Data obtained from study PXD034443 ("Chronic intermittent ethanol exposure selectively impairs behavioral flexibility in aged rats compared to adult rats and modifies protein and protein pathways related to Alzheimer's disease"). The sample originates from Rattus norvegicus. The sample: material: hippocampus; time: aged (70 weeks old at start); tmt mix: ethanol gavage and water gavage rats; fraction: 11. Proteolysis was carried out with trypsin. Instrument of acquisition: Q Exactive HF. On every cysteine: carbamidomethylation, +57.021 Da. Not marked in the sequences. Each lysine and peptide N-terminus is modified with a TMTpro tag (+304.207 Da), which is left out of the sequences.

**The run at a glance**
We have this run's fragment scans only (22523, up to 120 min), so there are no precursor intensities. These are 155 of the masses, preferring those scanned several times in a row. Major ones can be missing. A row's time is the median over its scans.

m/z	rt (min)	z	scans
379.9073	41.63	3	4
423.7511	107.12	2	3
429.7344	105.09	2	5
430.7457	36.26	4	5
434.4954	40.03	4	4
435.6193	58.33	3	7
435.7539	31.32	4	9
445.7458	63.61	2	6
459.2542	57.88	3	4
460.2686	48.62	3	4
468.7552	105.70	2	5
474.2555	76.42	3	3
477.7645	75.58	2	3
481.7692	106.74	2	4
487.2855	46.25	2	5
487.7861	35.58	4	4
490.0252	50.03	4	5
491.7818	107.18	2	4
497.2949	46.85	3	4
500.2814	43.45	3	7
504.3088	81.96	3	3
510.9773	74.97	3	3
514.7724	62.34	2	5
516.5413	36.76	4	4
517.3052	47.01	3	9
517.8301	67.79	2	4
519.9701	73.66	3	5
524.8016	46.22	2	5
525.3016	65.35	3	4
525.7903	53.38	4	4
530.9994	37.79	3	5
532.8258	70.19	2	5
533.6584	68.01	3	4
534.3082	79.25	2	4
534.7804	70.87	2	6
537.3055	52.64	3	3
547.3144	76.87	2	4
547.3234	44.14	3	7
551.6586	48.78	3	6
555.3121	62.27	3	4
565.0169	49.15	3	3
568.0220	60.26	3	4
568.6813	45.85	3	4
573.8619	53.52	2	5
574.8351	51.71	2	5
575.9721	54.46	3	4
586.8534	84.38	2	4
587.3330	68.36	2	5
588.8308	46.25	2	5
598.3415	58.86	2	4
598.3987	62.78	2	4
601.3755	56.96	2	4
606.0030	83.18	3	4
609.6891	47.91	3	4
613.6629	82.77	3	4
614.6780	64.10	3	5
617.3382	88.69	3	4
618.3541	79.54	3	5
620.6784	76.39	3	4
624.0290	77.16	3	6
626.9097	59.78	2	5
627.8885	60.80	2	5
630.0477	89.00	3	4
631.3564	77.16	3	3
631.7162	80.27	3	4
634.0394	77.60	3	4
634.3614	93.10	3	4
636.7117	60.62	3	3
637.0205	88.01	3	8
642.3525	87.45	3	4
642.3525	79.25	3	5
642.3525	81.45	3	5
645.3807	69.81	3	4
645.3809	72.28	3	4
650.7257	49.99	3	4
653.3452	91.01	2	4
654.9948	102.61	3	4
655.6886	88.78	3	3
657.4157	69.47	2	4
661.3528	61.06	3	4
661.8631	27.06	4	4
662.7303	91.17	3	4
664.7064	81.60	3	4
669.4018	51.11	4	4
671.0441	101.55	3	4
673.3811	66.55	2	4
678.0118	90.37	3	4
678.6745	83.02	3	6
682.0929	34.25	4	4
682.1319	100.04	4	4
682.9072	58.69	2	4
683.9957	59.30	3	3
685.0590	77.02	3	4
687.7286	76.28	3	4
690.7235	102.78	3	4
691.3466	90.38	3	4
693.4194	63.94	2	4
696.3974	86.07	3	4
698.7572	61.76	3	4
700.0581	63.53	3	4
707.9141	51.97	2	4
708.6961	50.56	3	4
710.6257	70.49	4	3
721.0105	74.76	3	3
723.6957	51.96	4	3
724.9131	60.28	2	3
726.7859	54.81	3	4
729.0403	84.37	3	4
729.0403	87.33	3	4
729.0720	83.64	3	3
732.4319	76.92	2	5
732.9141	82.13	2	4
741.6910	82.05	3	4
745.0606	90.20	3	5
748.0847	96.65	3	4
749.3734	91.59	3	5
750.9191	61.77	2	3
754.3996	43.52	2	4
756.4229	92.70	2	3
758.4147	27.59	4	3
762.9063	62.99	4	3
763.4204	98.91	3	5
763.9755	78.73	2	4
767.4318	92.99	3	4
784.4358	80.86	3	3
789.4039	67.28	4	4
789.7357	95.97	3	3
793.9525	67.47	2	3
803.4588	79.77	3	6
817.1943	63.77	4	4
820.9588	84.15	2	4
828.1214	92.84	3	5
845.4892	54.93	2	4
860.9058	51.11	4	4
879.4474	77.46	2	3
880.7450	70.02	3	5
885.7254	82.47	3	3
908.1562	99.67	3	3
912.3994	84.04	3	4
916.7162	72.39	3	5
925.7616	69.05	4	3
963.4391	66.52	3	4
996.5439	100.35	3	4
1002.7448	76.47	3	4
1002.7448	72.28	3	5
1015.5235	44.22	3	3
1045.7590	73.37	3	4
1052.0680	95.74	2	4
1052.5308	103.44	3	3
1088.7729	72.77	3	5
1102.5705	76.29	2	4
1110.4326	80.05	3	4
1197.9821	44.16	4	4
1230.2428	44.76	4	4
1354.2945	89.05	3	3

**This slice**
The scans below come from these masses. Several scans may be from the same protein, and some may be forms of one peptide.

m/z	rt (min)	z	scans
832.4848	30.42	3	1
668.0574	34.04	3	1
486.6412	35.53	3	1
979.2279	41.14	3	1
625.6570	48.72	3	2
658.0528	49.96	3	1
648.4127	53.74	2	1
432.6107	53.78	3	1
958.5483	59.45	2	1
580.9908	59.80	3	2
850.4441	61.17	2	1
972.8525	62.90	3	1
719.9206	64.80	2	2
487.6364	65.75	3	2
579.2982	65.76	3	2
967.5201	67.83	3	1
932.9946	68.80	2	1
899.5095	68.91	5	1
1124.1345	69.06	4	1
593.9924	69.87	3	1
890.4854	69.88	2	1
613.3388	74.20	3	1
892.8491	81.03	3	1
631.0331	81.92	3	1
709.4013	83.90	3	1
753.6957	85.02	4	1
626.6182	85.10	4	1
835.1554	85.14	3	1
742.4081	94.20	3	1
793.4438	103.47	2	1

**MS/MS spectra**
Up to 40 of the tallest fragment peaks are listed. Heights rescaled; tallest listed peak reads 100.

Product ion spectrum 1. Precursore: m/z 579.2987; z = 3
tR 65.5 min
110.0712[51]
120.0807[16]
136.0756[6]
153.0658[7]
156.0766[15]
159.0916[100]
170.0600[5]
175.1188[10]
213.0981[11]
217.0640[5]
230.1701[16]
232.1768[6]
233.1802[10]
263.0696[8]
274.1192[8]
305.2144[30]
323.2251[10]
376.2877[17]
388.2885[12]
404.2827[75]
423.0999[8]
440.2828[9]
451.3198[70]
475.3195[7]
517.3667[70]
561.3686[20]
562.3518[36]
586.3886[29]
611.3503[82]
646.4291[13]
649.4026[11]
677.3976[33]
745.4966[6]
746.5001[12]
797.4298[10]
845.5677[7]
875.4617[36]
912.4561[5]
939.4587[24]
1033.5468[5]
Proposed peptide: VLCM[+15.9949]DWCK (confidence 99%)
From: Guanine nucleotide-binding protein subunit beta-5 (Gnb5, P62882)
What each peak is: 159.09 = imm(W), 263.07 = internal-M[+15.9949]D, 305.21 = cleaved tag, 376.29 = a1, 404.28 = b1, 423.10 = internal-CM[+15.9949]D, 451.32 = y1, 517.37 = b2, 611.35 = y2, 649.40 = a3, 677.40 = b3, 797.43 = y3, 875.46 = b5-64, 912.46 = y4, 939.46 = b5

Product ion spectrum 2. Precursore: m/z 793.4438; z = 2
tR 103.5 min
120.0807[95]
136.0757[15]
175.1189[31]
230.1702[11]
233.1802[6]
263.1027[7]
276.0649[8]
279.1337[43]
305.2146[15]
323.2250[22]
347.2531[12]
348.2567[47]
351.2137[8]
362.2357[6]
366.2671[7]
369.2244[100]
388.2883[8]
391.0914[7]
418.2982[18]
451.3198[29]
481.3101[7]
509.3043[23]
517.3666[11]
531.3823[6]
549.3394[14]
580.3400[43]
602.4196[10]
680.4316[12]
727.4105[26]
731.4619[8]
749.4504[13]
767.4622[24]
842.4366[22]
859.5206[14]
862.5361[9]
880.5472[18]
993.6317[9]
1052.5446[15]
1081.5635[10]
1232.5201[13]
Proposed peptide: LVYSILEGQPY (confidence 99%)
From: Cadherin 11 (Cdh11, F1MAH6)
What each peak is: 136.08 = imm(Y), 279.13 = y2, 305.21 = cleaved tag, 418.30 = b1, 517.37 = b2, 680.43 = b3, 749.45 = b4-18, 767.46 = b4, 862.54 = b5-18, 880.55 = b5, 993.63 = b6

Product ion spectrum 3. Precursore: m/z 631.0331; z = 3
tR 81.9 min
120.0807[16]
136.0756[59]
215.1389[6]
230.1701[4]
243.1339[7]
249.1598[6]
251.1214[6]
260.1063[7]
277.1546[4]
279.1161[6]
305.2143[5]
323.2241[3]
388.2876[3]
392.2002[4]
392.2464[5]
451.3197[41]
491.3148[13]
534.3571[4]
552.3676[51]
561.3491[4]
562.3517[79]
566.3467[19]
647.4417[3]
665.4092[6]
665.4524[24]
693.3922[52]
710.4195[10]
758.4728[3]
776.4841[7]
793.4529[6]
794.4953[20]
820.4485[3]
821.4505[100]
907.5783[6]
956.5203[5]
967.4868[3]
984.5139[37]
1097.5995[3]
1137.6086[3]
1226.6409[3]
Proposed peptide: SVAMQYLELTK (confidence 99%)
From: von Willebrand factor A domain-containing protein 8 (Vwa8, A0A0G2K3W1)
What each peak is: 136.08 = imm(Y), 215.14 = internal-LT, 243.13 = internal-LE, 249.16 = internal-YL-28, 260.11 = internal-MQ, 277.15 = internal-YL, 305.21 = cleaved tag, 392.25 = b1, 451.32 = y1, 491.31 = b2, 534.36 = a3, 552.37 = y2, 562.35 = b3, 647.44 = y3-18, 665.45 = y3, 693.39 = b4, 776.48 = y4-18, 793.45 = a5, 794.50 = y4, 821.45 = b5, 907.58 = y5, 956.52 = a6, 967.49 = b6-17, 984.51 = b6, 1097.60 = b7, 1226.64 = b8

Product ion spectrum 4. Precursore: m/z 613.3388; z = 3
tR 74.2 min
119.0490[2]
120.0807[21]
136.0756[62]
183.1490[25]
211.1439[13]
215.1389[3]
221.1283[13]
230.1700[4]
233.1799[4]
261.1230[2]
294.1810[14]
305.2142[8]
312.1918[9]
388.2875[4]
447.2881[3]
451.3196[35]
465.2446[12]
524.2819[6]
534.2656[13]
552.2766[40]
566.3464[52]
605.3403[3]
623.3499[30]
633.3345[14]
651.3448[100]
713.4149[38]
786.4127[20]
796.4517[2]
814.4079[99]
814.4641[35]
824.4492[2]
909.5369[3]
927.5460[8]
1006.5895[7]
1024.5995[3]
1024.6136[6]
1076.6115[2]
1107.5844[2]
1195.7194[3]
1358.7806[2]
Proposed peptide: CSVYPLTFDK (confidence 99%)
From: Guanine nucleotide-binding protein subunit beta-5 (Gnb5, P62882)
What each peak is: 120.08 = imm(F), 136.08 = imm(Y), 183.15 = internal-PL-28, 211.14 = internal-PL, 215.14 = internal-LT, 261.12 = internal-YP, 294.18 = internal-PLT-18, 305.21 = cleaved tag, 312.19 = internal-PLT, 451.32 = y1, 465.24 = b1, 524.28 = a2, 534.27 = b2-18, 552.28 = b2, 566.35 = y2, 623.35 = a3, 633.33 = b3-18, 651.34 = b3, 713.41 = y3, 786.41 = a4, 796.45 = y4-18, 814.41 = b4, 814.46 = y4, 909.54 = y5-18, 927.55 = y5, 1006.59 = y6-18, 1024.60 = y6, 1107.58 = b7-18

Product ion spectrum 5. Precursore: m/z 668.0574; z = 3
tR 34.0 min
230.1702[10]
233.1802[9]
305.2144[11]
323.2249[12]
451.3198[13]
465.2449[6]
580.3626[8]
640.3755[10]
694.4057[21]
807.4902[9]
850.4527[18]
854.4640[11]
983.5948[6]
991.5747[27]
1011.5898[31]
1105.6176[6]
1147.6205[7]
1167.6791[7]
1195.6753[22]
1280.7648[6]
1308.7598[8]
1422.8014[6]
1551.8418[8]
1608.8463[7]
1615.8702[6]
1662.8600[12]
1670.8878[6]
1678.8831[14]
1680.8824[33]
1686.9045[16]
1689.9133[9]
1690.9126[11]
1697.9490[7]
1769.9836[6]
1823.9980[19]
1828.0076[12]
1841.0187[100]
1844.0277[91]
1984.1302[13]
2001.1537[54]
Proposed peptide: CKNPSINEK (confidence 99%)
From: Interactor protein for cytohesin exchange factors 1 (Ipcef1, Q80VL0)
What each peak is: 305.21 = cleaved tag, 451.32 = y1, 465.24 = b1, 580.36 = y2, 694.41 = y3, 807.49 = y4, 983.59 = a3, 991.57 = y6, 1011.59 = b3, 1105.62 = y7, 1167.68 = a5, 1195.68 = b5, 1280.76 = a6, 1308.76 = b6, 1422.80 = b7, 1551.84 = b8

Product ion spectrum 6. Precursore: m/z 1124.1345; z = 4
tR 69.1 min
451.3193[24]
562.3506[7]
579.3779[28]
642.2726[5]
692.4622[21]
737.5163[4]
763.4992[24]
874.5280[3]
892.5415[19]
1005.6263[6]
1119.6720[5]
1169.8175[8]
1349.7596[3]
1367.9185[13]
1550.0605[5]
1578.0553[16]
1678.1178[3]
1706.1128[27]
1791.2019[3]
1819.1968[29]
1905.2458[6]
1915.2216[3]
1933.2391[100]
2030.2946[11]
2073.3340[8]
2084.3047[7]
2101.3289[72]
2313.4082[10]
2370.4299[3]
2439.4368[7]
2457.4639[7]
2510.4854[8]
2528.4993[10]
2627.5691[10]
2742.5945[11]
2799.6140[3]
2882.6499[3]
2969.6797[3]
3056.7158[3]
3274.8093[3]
Proposed peptide: KKPTPIQLNPAPDGSAVNGTSSAETNLEALQK (confidence 99%)
From: Dual specificity mitogen-activated protein kinase kinase 1 (Map2k1, Q01986)
What each peak is: 451.32 = y1, 562.35 = y2-17, 579.38 = y2, 692.46 = y3, 737.52 = b1, 763.50 = y4, 874.53 = y5-18, 892.54 = y5, 1005.63 = y6, 1119.67 = y7, 1169.82 = b2, 1349.76 = y9, 1367.92 = b4, 1550.06 = a6, 1578.06 = b6, 1678.12 = a7, 1706.11 = b7, 1791.20 = a8, 1819.20 = b8, 1905.25 = a9, 1915.22 = b9-18, 1933.24 = b9, 2030.29 = b10, 2073.33 = a11, 2084.30 = b11-17, 2101.33 = b11, 2313.41 = b13, 2370.43 = b14, 2439.44 = b15-18, 2457.46 = b15, 2510.49 = b16-18, 2528.50 = b16, 2627.57 = b17, 2882.65 = b20-17, 2969.68 = b21-17, 3056.72 = b22-17

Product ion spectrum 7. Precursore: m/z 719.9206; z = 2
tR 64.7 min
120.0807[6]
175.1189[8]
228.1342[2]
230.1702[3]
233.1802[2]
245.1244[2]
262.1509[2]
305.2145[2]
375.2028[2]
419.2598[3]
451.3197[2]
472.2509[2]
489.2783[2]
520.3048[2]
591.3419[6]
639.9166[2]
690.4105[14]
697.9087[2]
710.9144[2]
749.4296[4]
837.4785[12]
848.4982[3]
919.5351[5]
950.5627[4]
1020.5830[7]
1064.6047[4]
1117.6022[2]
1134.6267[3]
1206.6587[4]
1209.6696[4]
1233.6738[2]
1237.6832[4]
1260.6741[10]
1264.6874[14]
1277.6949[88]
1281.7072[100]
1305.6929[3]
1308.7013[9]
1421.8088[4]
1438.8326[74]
Proposed peptide: NTAVFINISR (confidence 99%)
From: Glyoxylate reductase/hydroxypyruvate reductase (Grhpr, A0A8J8XIM5)
What each peak is: 120.08 = imm(F), 175.12 = y1, 245.12 = y2-17, 262.15 = y2, 305.21 = cleaved tag, 375.20 = internal-FIN, 419.26 = b1, 472.25 = y4-17, 489.28 = y4, 520.30 = b2, 591.34 = b3, 690.41 = b4, 710.91 = prec-18(2+), 749.43 = y6, 837.48 = b5, 848.50 = y7, 919.54 = y8, 950.56 = b6, 1020.58 = y9, 1064.60 = b7, 1438.83 = prec

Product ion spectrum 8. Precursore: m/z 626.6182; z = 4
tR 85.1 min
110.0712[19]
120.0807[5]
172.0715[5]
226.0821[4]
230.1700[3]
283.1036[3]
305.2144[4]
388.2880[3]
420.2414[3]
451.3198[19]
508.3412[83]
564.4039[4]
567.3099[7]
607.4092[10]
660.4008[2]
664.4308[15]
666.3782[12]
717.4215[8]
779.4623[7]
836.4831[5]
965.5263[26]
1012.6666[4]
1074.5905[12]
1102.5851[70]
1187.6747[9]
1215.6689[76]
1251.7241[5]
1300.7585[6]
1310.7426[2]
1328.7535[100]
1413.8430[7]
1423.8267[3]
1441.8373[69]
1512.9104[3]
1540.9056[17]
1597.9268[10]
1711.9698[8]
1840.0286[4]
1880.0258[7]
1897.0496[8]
Proposed peptide: DFVLGEHLLLVGNQGVGK (confidence 99%)
From: von Willebrand factor A domain-containing protein 8 (Vwa8, A0A0G2K3W1)
What each peak is: 110.07 = imm(H), 120.08 = imm(F), 172.07 = internal-GN, 305.21 = cleaved tag, 420.24 = b1, 451.32 = y1, 508.34 = y2, 567.31 = b2, 607.41 = y3, 664.43 = y4, 666.38 = b3, 779.46 = b4, 836.48 = b5, 965.53 = b6, 1074.59 = a7, 1102.59 = b7, 1187.67 = a8, 1215.67 = b8, 1300.76 = a9, 1310.74 = b9-18, 1328.75 = b9, 1413.84 = a10, 1423.83 = b10-18, 1441.84 = b10, 1512.91 = a11, 1540.91 = b11, 1597.93 = b12, 1711.97 = b13, 1840.03 = b14, 1880.03 = b15-17, 1897.05 = b15

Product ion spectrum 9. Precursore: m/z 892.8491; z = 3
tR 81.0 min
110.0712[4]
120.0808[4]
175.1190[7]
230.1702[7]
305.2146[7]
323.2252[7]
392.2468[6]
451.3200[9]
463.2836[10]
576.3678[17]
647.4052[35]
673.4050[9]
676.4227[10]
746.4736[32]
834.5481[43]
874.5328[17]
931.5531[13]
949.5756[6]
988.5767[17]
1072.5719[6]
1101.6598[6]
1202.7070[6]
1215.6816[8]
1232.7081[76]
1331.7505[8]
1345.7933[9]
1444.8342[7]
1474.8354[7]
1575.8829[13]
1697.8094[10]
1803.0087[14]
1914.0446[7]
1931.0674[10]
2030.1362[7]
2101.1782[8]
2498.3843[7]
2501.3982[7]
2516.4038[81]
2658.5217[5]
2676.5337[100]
Proposed peptide: SAIAVQGGLTELPWDGGLKR (confidence 99%)
From: Glycerol-3-phosphate acyltransferase 3 (Gpat3, Q4V8J4)
What each peak is: 175.12 = y1, 305.21 = cleaved tag, 392.25 = b1, 463.28 = b2, 576.37 = b3, 647.41 = b4, 673.41 = y9(2+), 746.47 = b5, 834.55 = y5, 874.53 = b6, 931.55 = b7, 949.58 = y6, 988.58 = b8, 1101.66 = b9, 1202.71 = b10, 1215.68 = y8-17, 1232.71 = y8, 1331.75 = b11, 1345.79 = y9, 1444.83 = b12, 1474.84 = y10, 1575.88 = y11, 1803.01 = y14, 1914.04 = y15-17, 1931.07 = y15, 2030.14 = y16, 2101.18 = y17, 2676.53 = prec

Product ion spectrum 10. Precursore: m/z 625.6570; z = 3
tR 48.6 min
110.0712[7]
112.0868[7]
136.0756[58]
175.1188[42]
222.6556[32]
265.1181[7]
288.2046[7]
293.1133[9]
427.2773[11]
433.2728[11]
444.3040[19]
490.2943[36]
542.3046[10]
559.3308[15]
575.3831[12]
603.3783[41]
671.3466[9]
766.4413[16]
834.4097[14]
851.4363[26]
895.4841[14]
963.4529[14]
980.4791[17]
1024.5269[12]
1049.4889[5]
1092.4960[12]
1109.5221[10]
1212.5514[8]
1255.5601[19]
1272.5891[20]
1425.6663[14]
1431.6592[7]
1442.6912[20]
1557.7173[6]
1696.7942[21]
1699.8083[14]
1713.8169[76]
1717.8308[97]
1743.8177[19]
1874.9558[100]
Proposed peptide: QGIYEEYEDIRR (confidence 99%)
From: Tyrosine-protein phosphatase non-receptor type 9 (Ptpn9, Q641Z2)
What each peak is: 112.09 = imm(R-17), 136.08 = imm(Y), 175.12 = y1, 222.66 = y3(2+), 265.12 = internal-YE-28, 293.11 = internal-YE, 427.28 = y3-17, 433.27 = b1, 444.30 = y3, 490.29 = b2, 542.30 = y4-17, 559.33 = y4, 575.38 = a3, 603.38 = b3, 671.35 = y5-17, 766.44 = b4, 834.41 = y6-17, 851.44 = y6, 895.48 = b5, 963.45 = y7-17, 980.48 = y7, 1024.53 = b6, 1092.50 = y8-17, 1109.52 = y8, 1255.56 = y9-17, 1272.59 = y9, 1425.67 = y11-17, 1431.66 = b9, 1442.69 = y11, 1874.96 = prec

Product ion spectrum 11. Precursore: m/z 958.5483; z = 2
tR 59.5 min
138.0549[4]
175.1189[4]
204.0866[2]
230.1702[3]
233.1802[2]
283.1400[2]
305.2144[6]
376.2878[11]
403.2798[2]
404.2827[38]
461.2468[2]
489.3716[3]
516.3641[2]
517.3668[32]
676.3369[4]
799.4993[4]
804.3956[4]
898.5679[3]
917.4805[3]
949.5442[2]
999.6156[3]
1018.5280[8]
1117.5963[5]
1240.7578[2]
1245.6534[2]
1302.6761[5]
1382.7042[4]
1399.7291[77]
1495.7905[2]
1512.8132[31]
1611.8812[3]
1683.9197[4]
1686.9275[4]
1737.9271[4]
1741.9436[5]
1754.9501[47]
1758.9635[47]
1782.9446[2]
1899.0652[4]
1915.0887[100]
Proposed peptide: VLPGQVTLQSQASQR (confidence 99%)
From: BTB/POZ domain-containing protein 8 (Btbd8, D4A0X3)
What each peak is: 175.12 = y1, 283.14 = internal-PGQ, 305.21 = cleaved tag, 376.29 = a1, 404.28 = b1, 461.25 = y4, 489.37 = a2, 517.37 = b2, 676.34 = y6, 799.50 = b5, 804.40 = y7, 898.57 = b6, 917.48 = y8, 949.54 = prec-18(2+), 999.62 = b7, 1018.53 = y9, 1117.60 = y10, 1240.76 = b9, 1245.65 = y11, 1302.68 = y12, 1382.70 = y13-17, 1399.73 = y13, 1495.79 = y14-17, 1512.81 = y14

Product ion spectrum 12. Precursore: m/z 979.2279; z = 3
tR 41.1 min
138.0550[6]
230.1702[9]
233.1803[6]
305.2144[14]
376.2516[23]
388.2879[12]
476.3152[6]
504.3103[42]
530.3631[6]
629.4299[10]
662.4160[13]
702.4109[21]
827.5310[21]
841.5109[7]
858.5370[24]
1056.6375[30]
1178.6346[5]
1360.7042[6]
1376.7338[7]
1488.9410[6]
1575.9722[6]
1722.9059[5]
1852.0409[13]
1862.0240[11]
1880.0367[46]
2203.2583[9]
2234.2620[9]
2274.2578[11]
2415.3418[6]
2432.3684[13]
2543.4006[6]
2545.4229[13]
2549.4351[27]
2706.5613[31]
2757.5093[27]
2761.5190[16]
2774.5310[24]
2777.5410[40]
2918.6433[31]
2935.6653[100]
Proposed peptide: AQPTPSSSATQSKPTPVKPN (confidence 90%)
From: WD repeat-containing protein 5 (Wdr5, Q498M4)
What each peak is: 305.21 = cleaved tag, 376.25 = b1, 476.32 = a2, 504.31 = b2, 530.36 = internal-KP, 629.43 = internal-PVK, 662.42 = y3, 702.41 = b4, 827.53 = internal-PTPVK, 841.51 = y5-17, 858.54 = y5, 1056.64 = y7, 1360.70 = b11, 1488.94 = y8, 1575.97 = y9, 1852.04 = a13, 1862.02 = b13-18, 1880.04 = b13, 2234.26 = y16, 2274.26 = b17, 2415.34 = y18-17, 2432.37 = y18, 2543.40 = y19-17, 2706.56 = b18, 2935.67 = prec

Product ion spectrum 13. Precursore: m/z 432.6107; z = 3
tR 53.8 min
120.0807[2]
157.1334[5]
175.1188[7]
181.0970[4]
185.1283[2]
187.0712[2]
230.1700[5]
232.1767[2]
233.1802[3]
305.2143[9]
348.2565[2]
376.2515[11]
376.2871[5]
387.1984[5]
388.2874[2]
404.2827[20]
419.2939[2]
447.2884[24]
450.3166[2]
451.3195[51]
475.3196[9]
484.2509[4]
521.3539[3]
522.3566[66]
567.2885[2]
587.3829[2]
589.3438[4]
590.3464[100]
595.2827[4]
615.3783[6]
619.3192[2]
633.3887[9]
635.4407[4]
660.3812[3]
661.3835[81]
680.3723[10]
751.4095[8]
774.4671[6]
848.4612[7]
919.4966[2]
Proposed peptide: VADALAK (confidence 99%)
From: Hemoglobin subunit alpha-1/2 (Hba1, P01946) (or a close relative)
What each peak is: 157.13 = internal-AL-28, 185.13 = internal-AL, 187.07 = internal-AD, 305.21 = cleaved tag, 376.29 = a1, 404.28 = b1, 451.32 = y1, 475.32 = b2, 522.36 = y2, 590.35 = b3, 633.39 = a4, 635.44 = y3, 661.38 = b4, 774.47 = b5

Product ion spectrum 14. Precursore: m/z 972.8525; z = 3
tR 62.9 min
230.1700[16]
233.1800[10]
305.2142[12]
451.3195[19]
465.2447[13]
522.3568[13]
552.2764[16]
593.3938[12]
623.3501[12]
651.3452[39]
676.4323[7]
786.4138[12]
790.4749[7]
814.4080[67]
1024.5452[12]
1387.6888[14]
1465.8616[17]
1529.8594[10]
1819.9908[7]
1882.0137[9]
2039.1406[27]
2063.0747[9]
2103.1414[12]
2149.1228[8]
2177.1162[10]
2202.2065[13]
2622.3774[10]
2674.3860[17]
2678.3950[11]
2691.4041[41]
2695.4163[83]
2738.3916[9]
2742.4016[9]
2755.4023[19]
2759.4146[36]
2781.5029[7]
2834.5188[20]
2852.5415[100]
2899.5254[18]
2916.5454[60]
Against scan 4, the neutral mass is about 1078.54 Da heavier. Recurring here: scan 4's b1, b2, b3, b4 and y1. Shifted by that mass: that scan's y6 to 2103.14 (y13 here).
Proposed peptide: CSVYPLTFDKNENM[+15.9949]AAK (confidence 99%)
From: Guanine nucleotide-binding protein subunit beta-5 (Gnb5, P62882)
What each peak is: 305.21 = cleaved tag, 451.32 = y1, 465.24 = b1, 522.36 = y2, 552.28 = b2, 593.39 = y3, 623.35 = a3, 651.35 = b3, 676.43 = y4-64, 786.41 = a4, 790.47 = y5-64, 814.41 = b4, 1024.55 = b6, 1387.69 = b9, 1465.86 = y8-64, 1529.86 = y8, 1819.99 = b10, 2039.14 = y13-64, 2063.07 = b12, 2103.14 = y13, 2149.12 = a13, 2177.12 = b13, 2202.21 = y14-64, 2916.55 = prec

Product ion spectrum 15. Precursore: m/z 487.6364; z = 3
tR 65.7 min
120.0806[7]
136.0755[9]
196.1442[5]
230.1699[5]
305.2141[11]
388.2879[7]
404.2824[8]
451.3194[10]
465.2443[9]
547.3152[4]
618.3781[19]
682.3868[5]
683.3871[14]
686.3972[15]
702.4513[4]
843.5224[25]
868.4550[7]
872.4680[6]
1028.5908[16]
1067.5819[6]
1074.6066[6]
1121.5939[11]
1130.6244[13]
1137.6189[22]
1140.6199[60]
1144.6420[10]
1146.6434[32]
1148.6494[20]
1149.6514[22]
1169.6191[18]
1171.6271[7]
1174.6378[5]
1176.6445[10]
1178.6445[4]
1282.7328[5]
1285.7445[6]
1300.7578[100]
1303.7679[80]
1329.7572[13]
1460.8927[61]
Proposed peptide: no peptide assigned

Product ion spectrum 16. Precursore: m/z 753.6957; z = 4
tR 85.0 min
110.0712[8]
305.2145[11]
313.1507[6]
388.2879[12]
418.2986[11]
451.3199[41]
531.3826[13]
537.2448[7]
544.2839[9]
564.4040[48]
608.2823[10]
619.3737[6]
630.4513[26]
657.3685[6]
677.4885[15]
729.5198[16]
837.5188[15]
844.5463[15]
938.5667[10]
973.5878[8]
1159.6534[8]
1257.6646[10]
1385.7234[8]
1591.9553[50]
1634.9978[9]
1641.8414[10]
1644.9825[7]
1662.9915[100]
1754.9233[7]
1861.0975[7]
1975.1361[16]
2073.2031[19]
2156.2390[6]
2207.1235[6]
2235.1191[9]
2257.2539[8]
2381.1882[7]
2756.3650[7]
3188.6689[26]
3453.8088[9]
Proposed peptide: ILVVDEADKAPTNVTCILK (confidence 99%)
From: von Willebrand factor A domain-containing protein 8 (Vwa8, A0A0G2K3W1)
What each peak is: 305.21 = cleaved tag, 313.15 = internal-PTN, 418.30 = b1, 451.32 = y1, 531.38 = b2, 564.40 = y2, 619.37 = internal-ADK, 630.45 = b3, 677.49 = y3, 729.52 = b4, 837.52 = y4, 844.55 = b5, 938.57 = y5, 973.59 = b6, 1159.65 = b8, 1591.96 = b9, 1635.00 = a10, 1644.98 = b10-18, 1662.99 = b10, 1861.10 = b12, 1975.14 = b13

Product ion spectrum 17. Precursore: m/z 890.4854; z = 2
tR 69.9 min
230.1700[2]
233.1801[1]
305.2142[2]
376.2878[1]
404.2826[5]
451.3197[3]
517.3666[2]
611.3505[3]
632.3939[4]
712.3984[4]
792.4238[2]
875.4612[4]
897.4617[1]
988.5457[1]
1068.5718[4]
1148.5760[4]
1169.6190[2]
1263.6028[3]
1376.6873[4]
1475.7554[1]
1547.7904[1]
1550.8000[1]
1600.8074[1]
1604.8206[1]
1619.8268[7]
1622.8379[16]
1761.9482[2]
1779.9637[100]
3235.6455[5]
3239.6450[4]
Proposed peptide: VIDCLYTCK (confidence 99%)
From: Calsyntenin-1 (Clstn1, Q6Q0N0)
What each peak is: 305.21 = cleaved tag, 376.29 = a1, 404.28 = b1, 451.32 = y1, 517.37 = b2, 611.35 = y2, 632.39 = b3, 712.40 = y3, 792.42 = b4, 875.46 = y4, 988.55 = y5, 1068.57 = b6, 1148.58 = y6, 1169.62 = b7, 1263.60 = y7, 1376.69 = y8, 1779.96 = prec

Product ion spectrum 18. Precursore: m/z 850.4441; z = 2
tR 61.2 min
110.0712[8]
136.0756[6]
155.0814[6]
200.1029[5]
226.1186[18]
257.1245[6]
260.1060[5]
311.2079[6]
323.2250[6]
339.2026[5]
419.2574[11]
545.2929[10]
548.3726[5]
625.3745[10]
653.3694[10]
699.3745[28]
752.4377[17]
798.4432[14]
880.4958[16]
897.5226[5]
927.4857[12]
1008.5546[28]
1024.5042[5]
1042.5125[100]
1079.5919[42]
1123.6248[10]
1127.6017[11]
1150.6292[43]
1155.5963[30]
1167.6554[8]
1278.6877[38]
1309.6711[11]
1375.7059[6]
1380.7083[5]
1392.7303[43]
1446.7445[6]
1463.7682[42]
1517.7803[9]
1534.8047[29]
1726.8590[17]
Proposed peptide: AADHVEDLPGALST (confidence 99%)
From: Hemoglobin subunit alpha-1/2 (Hba1, P01946) (or a close relative)
What each peak is: 110.07 = imm(H), 226.12 = internal-PGA, 339.20 = internal-LPGA, 545.29 = y6, 699.37 = b4, 798.44 = b5, 927.49 = b6, 1024.50 = b7-18, 1042.51 = b7, 1127.60 = a8, 1155.60 = b8, 1309.67 = b10, 1380.71 = b11

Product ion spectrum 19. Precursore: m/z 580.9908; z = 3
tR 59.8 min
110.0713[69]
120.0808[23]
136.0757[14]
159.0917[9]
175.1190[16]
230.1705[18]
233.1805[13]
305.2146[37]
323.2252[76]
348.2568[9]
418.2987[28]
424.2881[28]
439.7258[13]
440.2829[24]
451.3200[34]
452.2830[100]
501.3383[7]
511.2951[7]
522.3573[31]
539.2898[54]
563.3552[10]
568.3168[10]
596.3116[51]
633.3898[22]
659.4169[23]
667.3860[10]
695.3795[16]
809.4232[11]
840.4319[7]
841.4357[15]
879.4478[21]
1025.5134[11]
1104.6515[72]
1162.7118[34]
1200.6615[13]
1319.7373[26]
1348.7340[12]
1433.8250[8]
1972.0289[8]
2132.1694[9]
Proposed peptide: unidentified

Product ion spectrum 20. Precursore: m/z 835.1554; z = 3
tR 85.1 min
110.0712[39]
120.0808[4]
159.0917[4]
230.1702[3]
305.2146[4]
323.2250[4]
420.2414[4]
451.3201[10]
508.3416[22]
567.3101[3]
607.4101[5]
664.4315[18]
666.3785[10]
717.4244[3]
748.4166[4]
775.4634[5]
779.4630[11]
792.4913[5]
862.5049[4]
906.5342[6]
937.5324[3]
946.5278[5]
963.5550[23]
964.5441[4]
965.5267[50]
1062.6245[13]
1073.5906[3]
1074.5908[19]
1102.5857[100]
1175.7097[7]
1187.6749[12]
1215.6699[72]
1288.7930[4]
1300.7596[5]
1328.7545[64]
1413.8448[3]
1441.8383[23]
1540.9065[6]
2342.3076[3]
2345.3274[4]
The same neutral mass as scan 8, at another charge and at about the same time. Recurring here: that scan's b8, b9, b10, b11, y1, y2, y3 and y4.
Proposed peptide: DFVLGEHLLLVGNQGVGK (confidence 99%)
From: von Willebrand factor A domain-containing protein 8 (Vwa8, A0A0G2K3W1)
What each peak is: 110.07 = imm(H), 120.08 = imm(F), 305.21 = cleaved tag, 420.24 = b1, 451.32 = y1, 508.34 = y2, 567.31 = b2, 607.41 = y3, 664.43 = y4, 666.38 = b3, 775.46 = y5-17, 779.46 = b4, 792.49 = y5, 906.53 = y6, 937.53 = a6, 946.53 = y7-17, 963.56 = y7, 965.53 = b6, 1062.62 = y8, 1074.59 = a7, 1102.59 = b7, 1175.71 = y9, 1187.67 = a8, 1215.67 = b8, 1288.79 = y10, 1300.76 = a9, 1328.75 = b9, 1413.84 = a10, 1441.84 = b10, 1540.91 = b11

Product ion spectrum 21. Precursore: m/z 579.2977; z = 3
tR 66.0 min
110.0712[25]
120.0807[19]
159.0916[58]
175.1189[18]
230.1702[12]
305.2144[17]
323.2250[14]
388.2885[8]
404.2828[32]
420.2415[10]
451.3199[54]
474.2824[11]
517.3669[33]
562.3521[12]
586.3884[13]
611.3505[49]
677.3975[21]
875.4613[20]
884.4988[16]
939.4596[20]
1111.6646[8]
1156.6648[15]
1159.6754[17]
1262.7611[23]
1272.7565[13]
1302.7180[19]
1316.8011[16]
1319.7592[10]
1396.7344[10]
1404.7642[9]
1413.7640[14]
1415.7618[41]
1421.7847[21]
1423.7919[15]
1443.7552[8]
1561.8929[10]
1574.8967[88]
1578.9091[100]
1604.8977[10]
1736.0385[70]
The same precursor as scan 1 and at about the same time. The peaks in common include that scan's b1, b2, b3, b5, y1 and y2.
Proposed peptide: VLCM[+15.9949]DWCK (confidence 99%)
From: Guanine nucleotide-binding protein subunit beta-5 (Gnb5, P62882)
What each peak is: 159.09 = imm(W), 305.21 = cleaved tag, 404.28 = b1, 451.32 = y1, 517.37 = b2, 611.35 = y2, 677.40 = b3, 875.46 = b5-64, 939.46 = b5
Likely also present: DKPLAEWLR/3 at m/z 579.35, with 175.12 = y1, 474.28 = y3, 884.50 = y7, 1262.76 = b6, 1316.80 = y8

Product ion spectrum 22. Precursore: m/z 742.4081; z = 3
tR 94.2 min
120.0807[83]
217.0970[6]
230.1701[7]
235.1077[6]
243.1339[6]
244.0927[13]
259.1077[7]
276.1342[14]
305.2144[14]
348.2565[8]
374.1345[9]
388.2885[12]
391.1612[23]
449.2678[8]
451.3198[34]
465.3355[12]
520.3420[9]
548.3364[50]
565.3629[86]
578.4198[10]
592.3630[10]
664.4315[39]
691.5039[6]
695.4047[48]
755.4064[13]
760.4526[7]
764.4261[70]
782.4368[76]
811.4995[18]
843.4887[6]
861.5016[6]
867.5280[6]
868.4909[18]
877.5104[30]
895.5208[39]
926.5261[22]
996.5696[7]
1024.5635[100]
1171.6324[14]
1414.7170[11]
Proposed peptide: SGVFSLEFQDFVNK (confidence 99%)
From: Dual specificity mitogen-activated protein kinase kinase 1 (Map2k1, Q01986)
What each peak is: 120.08 = imm(F), 217.10 = internal-FS-18, 235.11 = internal-FS, 243.13 = internal-LE, 244.09 = internal-QD, 276.13 = internal-FQ, 305.21 = cleaved tag, 391.16 = internal-FQD, 449.27 = b2, 451.32 = y1, 520.34 = a3, 548.34 = b3, 565.36 = y2, 664.43 = y3, 695.40 = b4, 764.43 = b5-18, 782.44 = b5, 811.50 = y4, 867.53 = a6, 877.51 = b6-18, 895.52 = b6, 926.53 = y5, 996.57 = a7, 1024.56 = b7, 1171.63 = b8, 1414.72 = b10

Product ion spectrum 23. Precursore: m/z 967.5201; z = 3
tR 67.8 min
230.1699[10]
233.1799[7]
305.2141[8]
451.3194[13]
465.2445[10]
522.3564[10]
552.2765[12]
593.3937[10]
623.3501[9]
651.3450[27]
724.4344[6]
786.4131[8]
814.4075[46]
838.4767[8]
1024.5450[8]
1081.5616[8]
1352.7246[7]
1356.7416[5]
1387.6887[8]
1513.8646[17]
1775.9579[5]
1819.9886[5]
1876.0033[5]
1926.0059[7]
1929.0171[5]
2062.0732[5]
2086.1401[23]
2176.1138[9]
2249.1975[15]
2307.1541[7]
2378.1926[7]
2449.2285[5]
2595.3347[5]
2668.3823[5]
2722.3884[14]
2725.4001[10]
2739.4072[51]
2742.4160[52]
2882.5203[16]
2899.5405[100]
Against scan 14, the neutral mass is about 16.00 Da lighter. The peaks in common include that scan's b3, b4, b6, b9, b10, y1, y2 and y3. Shifted by that mass: scan 14's y8 to 1513.86.
Proposed peptide: CSVYPLTFDKNENMAAK (confidence 99%)
From: Guanine nucleotide-binding protein subunit beta-5 (Gnb5, P62882)
What each peak is: 305.21 = cleaved tag, 451.32 = y1, 465.24 = b1, 522.36 = y2, 552.28 = b2, 593.39 = y3, 623.35 = a3, 651.35 = b3, 724.43 = y4, 786.41 = a4, 814.41 = b4, 838.48 = y5, 1024.55 = b6, 1081.56 = y7, 1387.69 = b9, 1513.86 = y8, 1775.96 = y10, 1819.99 = b10

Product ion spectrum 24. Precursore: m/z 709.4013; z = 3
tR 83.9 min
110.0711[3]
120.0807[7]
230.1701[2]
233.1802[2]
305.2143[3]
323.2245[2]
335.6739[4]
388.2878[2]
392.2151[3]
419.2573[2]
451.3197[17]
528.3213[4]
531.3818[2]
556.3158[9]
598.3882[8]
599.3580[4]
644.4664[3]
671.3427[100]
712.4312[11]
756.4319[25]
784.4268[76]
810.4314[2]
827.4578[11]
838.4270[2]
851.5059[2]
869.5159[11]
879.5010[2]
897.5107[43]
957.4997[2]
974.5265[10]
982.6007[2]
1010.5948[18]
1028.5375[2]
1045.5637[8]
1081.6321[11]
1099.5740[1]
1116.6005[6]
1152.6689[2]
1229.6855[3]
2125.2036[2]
Proposed peptide: GGHDIILAAFDNFK (confidence 99%)
From: Formin-like 1 (Fmnl1, A0A8I5ZYX6)
What each peak is: 110.07 = imm(H), 120.08 = imm(F), 305.21 = cleaved tag, 419.26 = b2, 451.32 = y1, 528.32 = a3, 556.32 = b3, 598.39 = y2, 671.34 = b4, 712.43 = y3, 756.43 = a5, 784.43 = b5, 810.43 = y4-17, 827.46 = y4, 869.52 = a6, 879.50 = b6-18, 897.51 = b6, 957.50 = y5-17, 974.53 = y5, 982.60 = a7, 1010.59 = b7, 1028.54 = y6-17, 1045.56 = y6, 1081.63 = b8, 1099.57 = y7-17, 1116.60 = y7, 1152.67 = b9, 1229.69 = y8

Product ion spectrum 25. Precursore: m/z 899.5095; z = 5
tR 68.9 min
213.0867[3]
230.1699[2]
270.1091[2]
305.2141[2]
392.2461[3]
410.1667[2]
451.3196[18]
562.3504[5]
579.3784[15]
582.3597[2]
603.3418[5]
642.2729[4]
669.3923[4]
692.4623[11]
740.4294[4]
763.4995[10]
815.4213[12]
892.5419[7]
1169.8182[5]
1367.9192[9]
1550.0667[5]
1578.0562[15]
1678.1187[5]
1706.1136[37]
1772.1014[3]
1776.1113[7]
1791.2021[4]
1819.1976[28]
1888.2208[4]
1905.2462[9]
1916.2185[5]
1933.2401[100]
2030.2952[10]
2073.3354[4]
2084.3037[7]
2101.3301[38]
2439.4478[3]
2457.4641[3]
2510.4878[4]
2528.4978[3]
Same neutral mass as scan 6, in a different charge state and at about the same time. Recurring here: that scan's b11, b15, b16, y1, y2, y3, y4 and y5.
Proposed peptide: KKPTPIQLNPAPDGSAVNGTSSAETNLEALQK (confidence 90%)
From: Dual specificity mitogen-activated protein kinase kinase 1 (Map2k1, Q01986)
What each peak is: 213.09 = internal-PD, 270.11 = internal-PDG, 305.21 = cleaved tag, 451.32 = y1, 562.35 = y2-17, 579.38 = y2, 692.46 = y3, 763.50 = y4, 892.54 = y5, 1169.82 = b2, 1367.92 = b4, 1550.07 = a6, 1578.06 = b6, 1678.12 = a7, 1706.11 = b7, 1791.20 = a8, 1819.20 = b8, 1905.25 = a9, 1916.22 = b9-17, 1933.24 = b9, 2030.30 = b10, 2073.34 = a11, 2084.30 = b11-17, 2101.33 = b11, 2439.45 = b15-18, 2457.46 = b15, 2510.49 = b16-18, 2528.50 = b16

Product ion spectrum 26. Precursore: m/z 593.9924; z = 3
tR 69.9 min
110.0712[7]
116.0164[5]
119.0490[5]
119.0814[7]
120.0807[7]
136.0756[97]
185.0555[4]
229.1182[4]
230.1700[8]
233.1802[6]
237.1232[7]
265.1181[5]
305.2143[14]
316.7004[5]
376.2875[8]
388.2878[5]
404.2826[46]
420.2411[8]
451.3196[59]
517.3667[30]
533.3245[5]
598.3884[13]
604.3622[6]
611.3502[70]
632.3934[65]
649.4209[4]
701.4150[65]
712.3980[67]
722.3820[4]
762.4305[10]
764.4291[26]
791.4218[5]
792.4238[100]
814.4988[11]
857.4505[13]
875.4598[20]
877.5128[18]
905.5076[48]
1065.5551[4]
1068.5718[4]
The same neutral mass as scan 17, in a different charge state and at about the same time. Shared peaks include that scan's b2, b3, b4, b6, y1, y2, y3 and y4.
Proposed peptide: VIDCLYTCK (confidence 99%)
From: Calsyntenin-1 (Clstn1, Q6Q0N0)
What each peak is: 136.08 = imm(Y), 229.12 = internal-ID, 237.12 = internal-YT-28, 265.12 = internal-YT, 305.21 = cleaved tag, 376.29 = a1, 404.28 = b1, 451.32 = y1, 517.37 = b2, 611.35 = y2, 632.39 = b3, 712.40 = y3, 764.43 = a4, 792.42 = b4, 857.45 = y4-18, 875.46 = y4, 877.51 = a5, 905.51 = b5, 1068.57 = b6

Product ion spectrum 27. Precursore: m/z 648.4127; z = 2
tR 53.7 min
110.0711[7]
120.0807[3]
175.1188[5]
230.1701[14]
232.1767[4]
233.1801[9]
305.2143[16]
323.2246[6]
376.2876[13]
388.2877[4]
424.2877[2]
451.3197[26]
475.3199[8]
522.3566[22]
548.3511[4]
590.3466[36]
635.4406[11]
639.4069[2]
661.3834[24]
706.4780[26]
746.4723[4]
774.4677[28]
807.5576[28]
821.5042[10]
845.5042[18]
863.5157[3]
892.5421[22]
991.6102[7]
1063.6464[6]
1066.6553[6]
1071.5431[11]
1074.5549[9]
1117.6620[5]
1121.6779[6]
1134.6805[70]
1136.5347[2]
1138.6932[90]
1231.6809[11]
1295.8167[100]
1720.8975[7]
The same neutral mass as scan 13, in a different charge state and at about the same time. Shared peaks include that scan's b2, b3, b4, b5, y1, y2 and y3.
Proposed peptide: VADALAK (confidence 99%)
From: Hemoglobin subunit alpha-1/2 (Hba1, P01946) (or a close relative)
What each peak is: 305.21 = cleaved tag, 376.29 = a1, 451.32 = y1, 475.32 = b2, 522.36 = y2, 590.35 = b3, 635.44 = y3, 639.41 = prec-18(2+), 661.38 = b4, 706.48 = y4, 746.47 = a5, 774.47 = b5, 821.50 = y5, 845.50 = b6, 892.54 = y6, 1295.82 = prec

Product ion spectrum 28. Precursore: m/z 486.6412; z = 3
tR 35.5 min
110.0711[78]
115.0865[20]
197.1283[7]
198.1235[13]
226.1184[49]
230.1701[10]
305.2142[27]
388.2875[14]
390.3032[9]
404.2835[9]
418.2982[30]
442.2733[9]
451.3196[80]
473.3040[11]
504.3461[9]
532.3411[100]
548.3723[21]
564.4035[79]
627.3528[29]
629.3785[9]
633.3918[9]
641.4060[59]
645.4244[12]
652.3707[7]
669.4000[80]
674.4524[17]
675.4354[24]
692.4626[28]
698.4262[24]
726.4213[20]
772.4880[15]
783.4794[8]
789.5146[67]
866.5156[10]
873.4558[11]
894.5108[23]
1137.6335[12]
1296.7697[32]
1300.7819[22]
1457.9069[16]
Proposed peptide: INHPQIK (confidence 99%)
From: Interactor protein for cytohesin exchange factors 1 (Ipcef1, Q80VL0)
What each peak is: 110.07 = imm(H), 198.12 = internal-PQ-28, 226.12 = internal-PQ, 305.21 = cleaved tag, 390.30 = a1, 418.30 = b1, 451.32 = y1, 504.35 = a2, 532.34 = b2, 564.40 = y2, 641.41 = a3, 652.37 = b3-17, 669.40 = b3, 674.45 = y3-18, 675.44 = y3-17, 692.46 = y3, 772.49 = y4-17, 789.51 = y4, 866.52 = a5, 894.51 = b5, 1457.91 = prec

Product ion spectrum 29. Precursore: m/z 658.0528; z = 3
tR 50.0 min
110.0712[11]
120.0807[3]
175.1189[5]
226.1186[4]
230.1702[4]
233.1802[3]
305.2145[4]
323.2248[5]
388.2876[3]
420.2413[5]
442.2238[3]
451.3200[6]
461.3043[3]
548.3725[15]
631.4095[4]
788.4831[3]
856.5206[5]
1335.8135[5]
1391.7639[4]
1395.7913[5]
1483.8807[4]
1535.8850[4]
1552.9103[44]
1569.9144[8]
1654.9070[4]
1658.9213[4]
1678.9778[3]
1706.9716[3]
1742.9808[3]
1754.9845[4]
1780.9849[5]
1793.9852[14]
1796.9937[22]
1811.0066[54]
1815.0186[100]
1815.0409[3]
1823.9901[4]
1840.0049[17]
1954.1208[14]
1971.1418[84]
Proposed peptide: unknown

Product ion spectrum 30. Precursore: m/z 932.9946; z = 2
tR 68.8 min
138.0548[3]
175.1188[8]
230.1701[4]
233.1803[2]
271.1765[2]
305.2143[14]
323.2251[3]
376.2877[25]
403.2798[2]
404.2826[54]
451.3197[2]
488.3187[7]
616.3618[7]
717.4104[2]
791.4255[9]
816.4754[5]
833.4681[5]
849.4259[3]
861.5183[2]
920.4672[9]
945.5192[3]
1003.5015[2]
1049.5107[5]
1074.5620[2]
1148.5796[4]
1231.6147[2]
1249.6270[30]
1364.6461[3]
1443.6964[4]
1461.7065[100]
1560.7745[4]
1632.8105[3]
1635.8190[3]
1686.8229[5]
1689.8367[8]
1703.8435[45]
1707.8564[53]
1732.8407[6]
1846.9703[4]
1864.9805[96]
Proposed peptide: VPDTVEESSESILR (confidence 99%)
From: Tyrosine-protein phosphatase non-receptor type 2 (Ptpn2, P35233)
What each peak is: 175.12 = y1, 271.18 = y2-17, 305.21 = cleaved tag, 376.29 = a1, 404.28 = b1, 488.32 = y4, 616.36 = b3, 717.41 = b4, 791.43 = y7, 816.48 = b5, 920.47 = y8, 945.52 = b6, 1049.51 = y9, 1074.56 = b7, 1148.58 = y10, 1231.61 = y11-18, 1249.63 = y11, 1364.65 = y12, 1443.70 = y13-18, 1461.71 = y13, 1864.98 = prec

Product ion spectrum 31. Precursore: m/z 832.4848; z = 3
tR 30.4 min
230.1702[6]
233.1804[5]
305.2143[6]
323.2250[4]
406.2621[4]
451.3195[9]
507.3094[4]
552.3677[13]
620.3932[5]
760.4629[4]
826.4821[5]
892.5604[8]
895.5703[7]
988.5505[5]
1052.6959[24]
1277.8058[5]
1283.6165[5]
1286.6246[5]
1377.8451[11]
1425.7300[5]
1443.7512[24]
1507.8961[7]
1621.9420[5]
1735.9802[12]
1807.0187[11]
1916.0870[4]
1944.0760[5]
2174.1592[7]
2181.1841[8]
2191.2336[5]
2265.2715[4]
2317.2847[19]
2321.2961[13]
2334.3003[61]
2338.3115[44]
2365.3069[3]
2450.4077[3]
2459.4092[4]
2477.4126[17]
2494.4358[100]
Proposed peptide: TTIKPQTENNAHTK (confidence 99%)
From: BTB/POZ domain-containing protein 8 (Btbd8, D4A0X3)
What each peak is: 305.21 = cleaved tag, 406.26 = b1, 451.32 = y1, 507.31 = b2, 552.37 = y2, 620.39 = b3, 760.46 = y4, 826.48 = prec-18(3+), 988.55 = y6, 1052.70 = b4, 1277.81 = b6, 1425.73 = y10-18, 1443.75 = y10, 1507.90 = b8, 1621.94 = b9, 1735.98 = b10, 1807.02 = b11, 1916.09 = a12, 1944.08 = b12

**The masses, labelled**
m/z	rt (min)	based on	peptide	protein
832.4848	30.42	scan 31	TTIKPQTENNAHTK	Btbd8
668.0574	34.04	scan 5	CKNPSINEK	Ipcef1
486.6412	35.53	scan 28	INHPQIK	Ipcef1
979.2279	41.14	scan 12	AQPTPSSSATQSKPTPVKPN	Wdr5
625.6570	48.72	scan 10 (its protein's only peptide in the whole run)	QGIYEEYEDIRR	Ptpn9 (rests on one peptide)
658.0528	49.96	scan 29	unknown	-
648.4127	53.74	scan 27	VADALAK	Hba1 (or a close relative)
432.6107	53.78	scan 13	VADALAK	Hba1 (or a close relative)
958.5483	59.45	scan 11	VLPGQVTLQSQASQR	Btbd8
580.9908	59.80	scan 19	unknown	-
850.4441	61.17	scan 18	AADHVEDLPGALST	Hba1 (or a close relative)
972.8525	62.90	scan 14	CSVYPLTFDKNENM[+15.9949]AAK	Gnb5
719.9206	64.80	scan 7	NTAVFINISR	Grhpr
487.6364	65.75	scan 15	unknown	-
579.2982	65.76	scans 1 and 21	VLCM[+15.9949]DWCK	Gnb5
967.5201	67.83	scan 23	CSVYPLTFDKNENMAAK	Gnb5
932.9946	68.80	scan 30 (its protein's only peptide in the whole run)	VPDTVEESSESILR	Ptpn2 (rests on one peptide)
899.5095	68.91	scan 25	KKPTPIQLNPAPDGSAVNGTSSAETNLEALQK	Map2k1
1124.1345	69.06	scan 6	KKPTPIQLNPAPDGSAVNGTSSAETNLEALQK	Map2k1
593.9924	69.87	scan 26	VIDCLYTCK	Clstn1
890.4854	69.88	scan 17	VIDCLYTCK	Clstn1
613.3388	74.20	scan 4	CSVYPLTFDK	Gnb5
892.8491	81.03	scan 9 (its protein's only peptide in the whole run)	SAIAVQGGLTELPWDGGLKR	Gpat3 (rests on one peptide)
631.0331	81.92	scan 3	SVAMQYLELTK	Vwa8
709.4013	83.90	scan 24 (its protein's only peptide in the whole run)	GGHDIILAAFDNFK	Fmnl1 (rests on one peptide)
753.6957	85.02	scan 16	ILVVDEADKAPTNVTCILK	Vwa8
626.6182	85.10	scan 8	DFVLGEHLLLVGNQGVGK	Vwa8
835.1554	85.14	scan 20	DFVLGEHLLLVGNQGVGK	Vwa8
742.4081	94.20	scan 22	SGVFSLEFQDFVNK	Map2k1
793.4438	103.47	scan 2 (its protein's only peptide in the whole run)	LVYSILEGQPY	Cdh11 (rests on one peptide)

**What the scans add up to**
- Scans 1, 4, 14, 21 and 23: 3 peptides of Guanine nucleotide-binding protein subunit beta-5 (Gnb5, P62882). These scans cover residues 66-73 and 129-145 of its 353 residues.
- Scans 3, 8, 16 and 20: 3 peptides of von Willebrand factor A domain-containing protein 8 (Vwa8, A0A0G2K3W1). These scans cover residues 117-127, 769-786 and 842-860 of its 1905 residues.
- Scans 5 and 28: 2 peptides of Interactor protein for cytohesin exchange factors 1 (Ipcef1, Q80VL0). These scans cover residues 82-88 and 320-328 of its 406 residues.
- Scans 6, 22 and 25: 2 peptides of Dual specificity mitogen-activated protein kinase kinase 1 (Map2k1, Q01986). These scans cover residues 4-35 and 327-340 of its 393 residues.
- Scans 11 and 31: 2 peptides of BTB/POZ domain-containing protein 8 (Btbd8, D4A0X3). These scans cover residues 627-640 and 923-937 of its 1749 residues.
- Scans 13, 18 and 27: 2 peptides of Hemoglobin subunit alpha-1/2 (Hba1, P01946). These scans cover residues 63-83 of its 142 residues.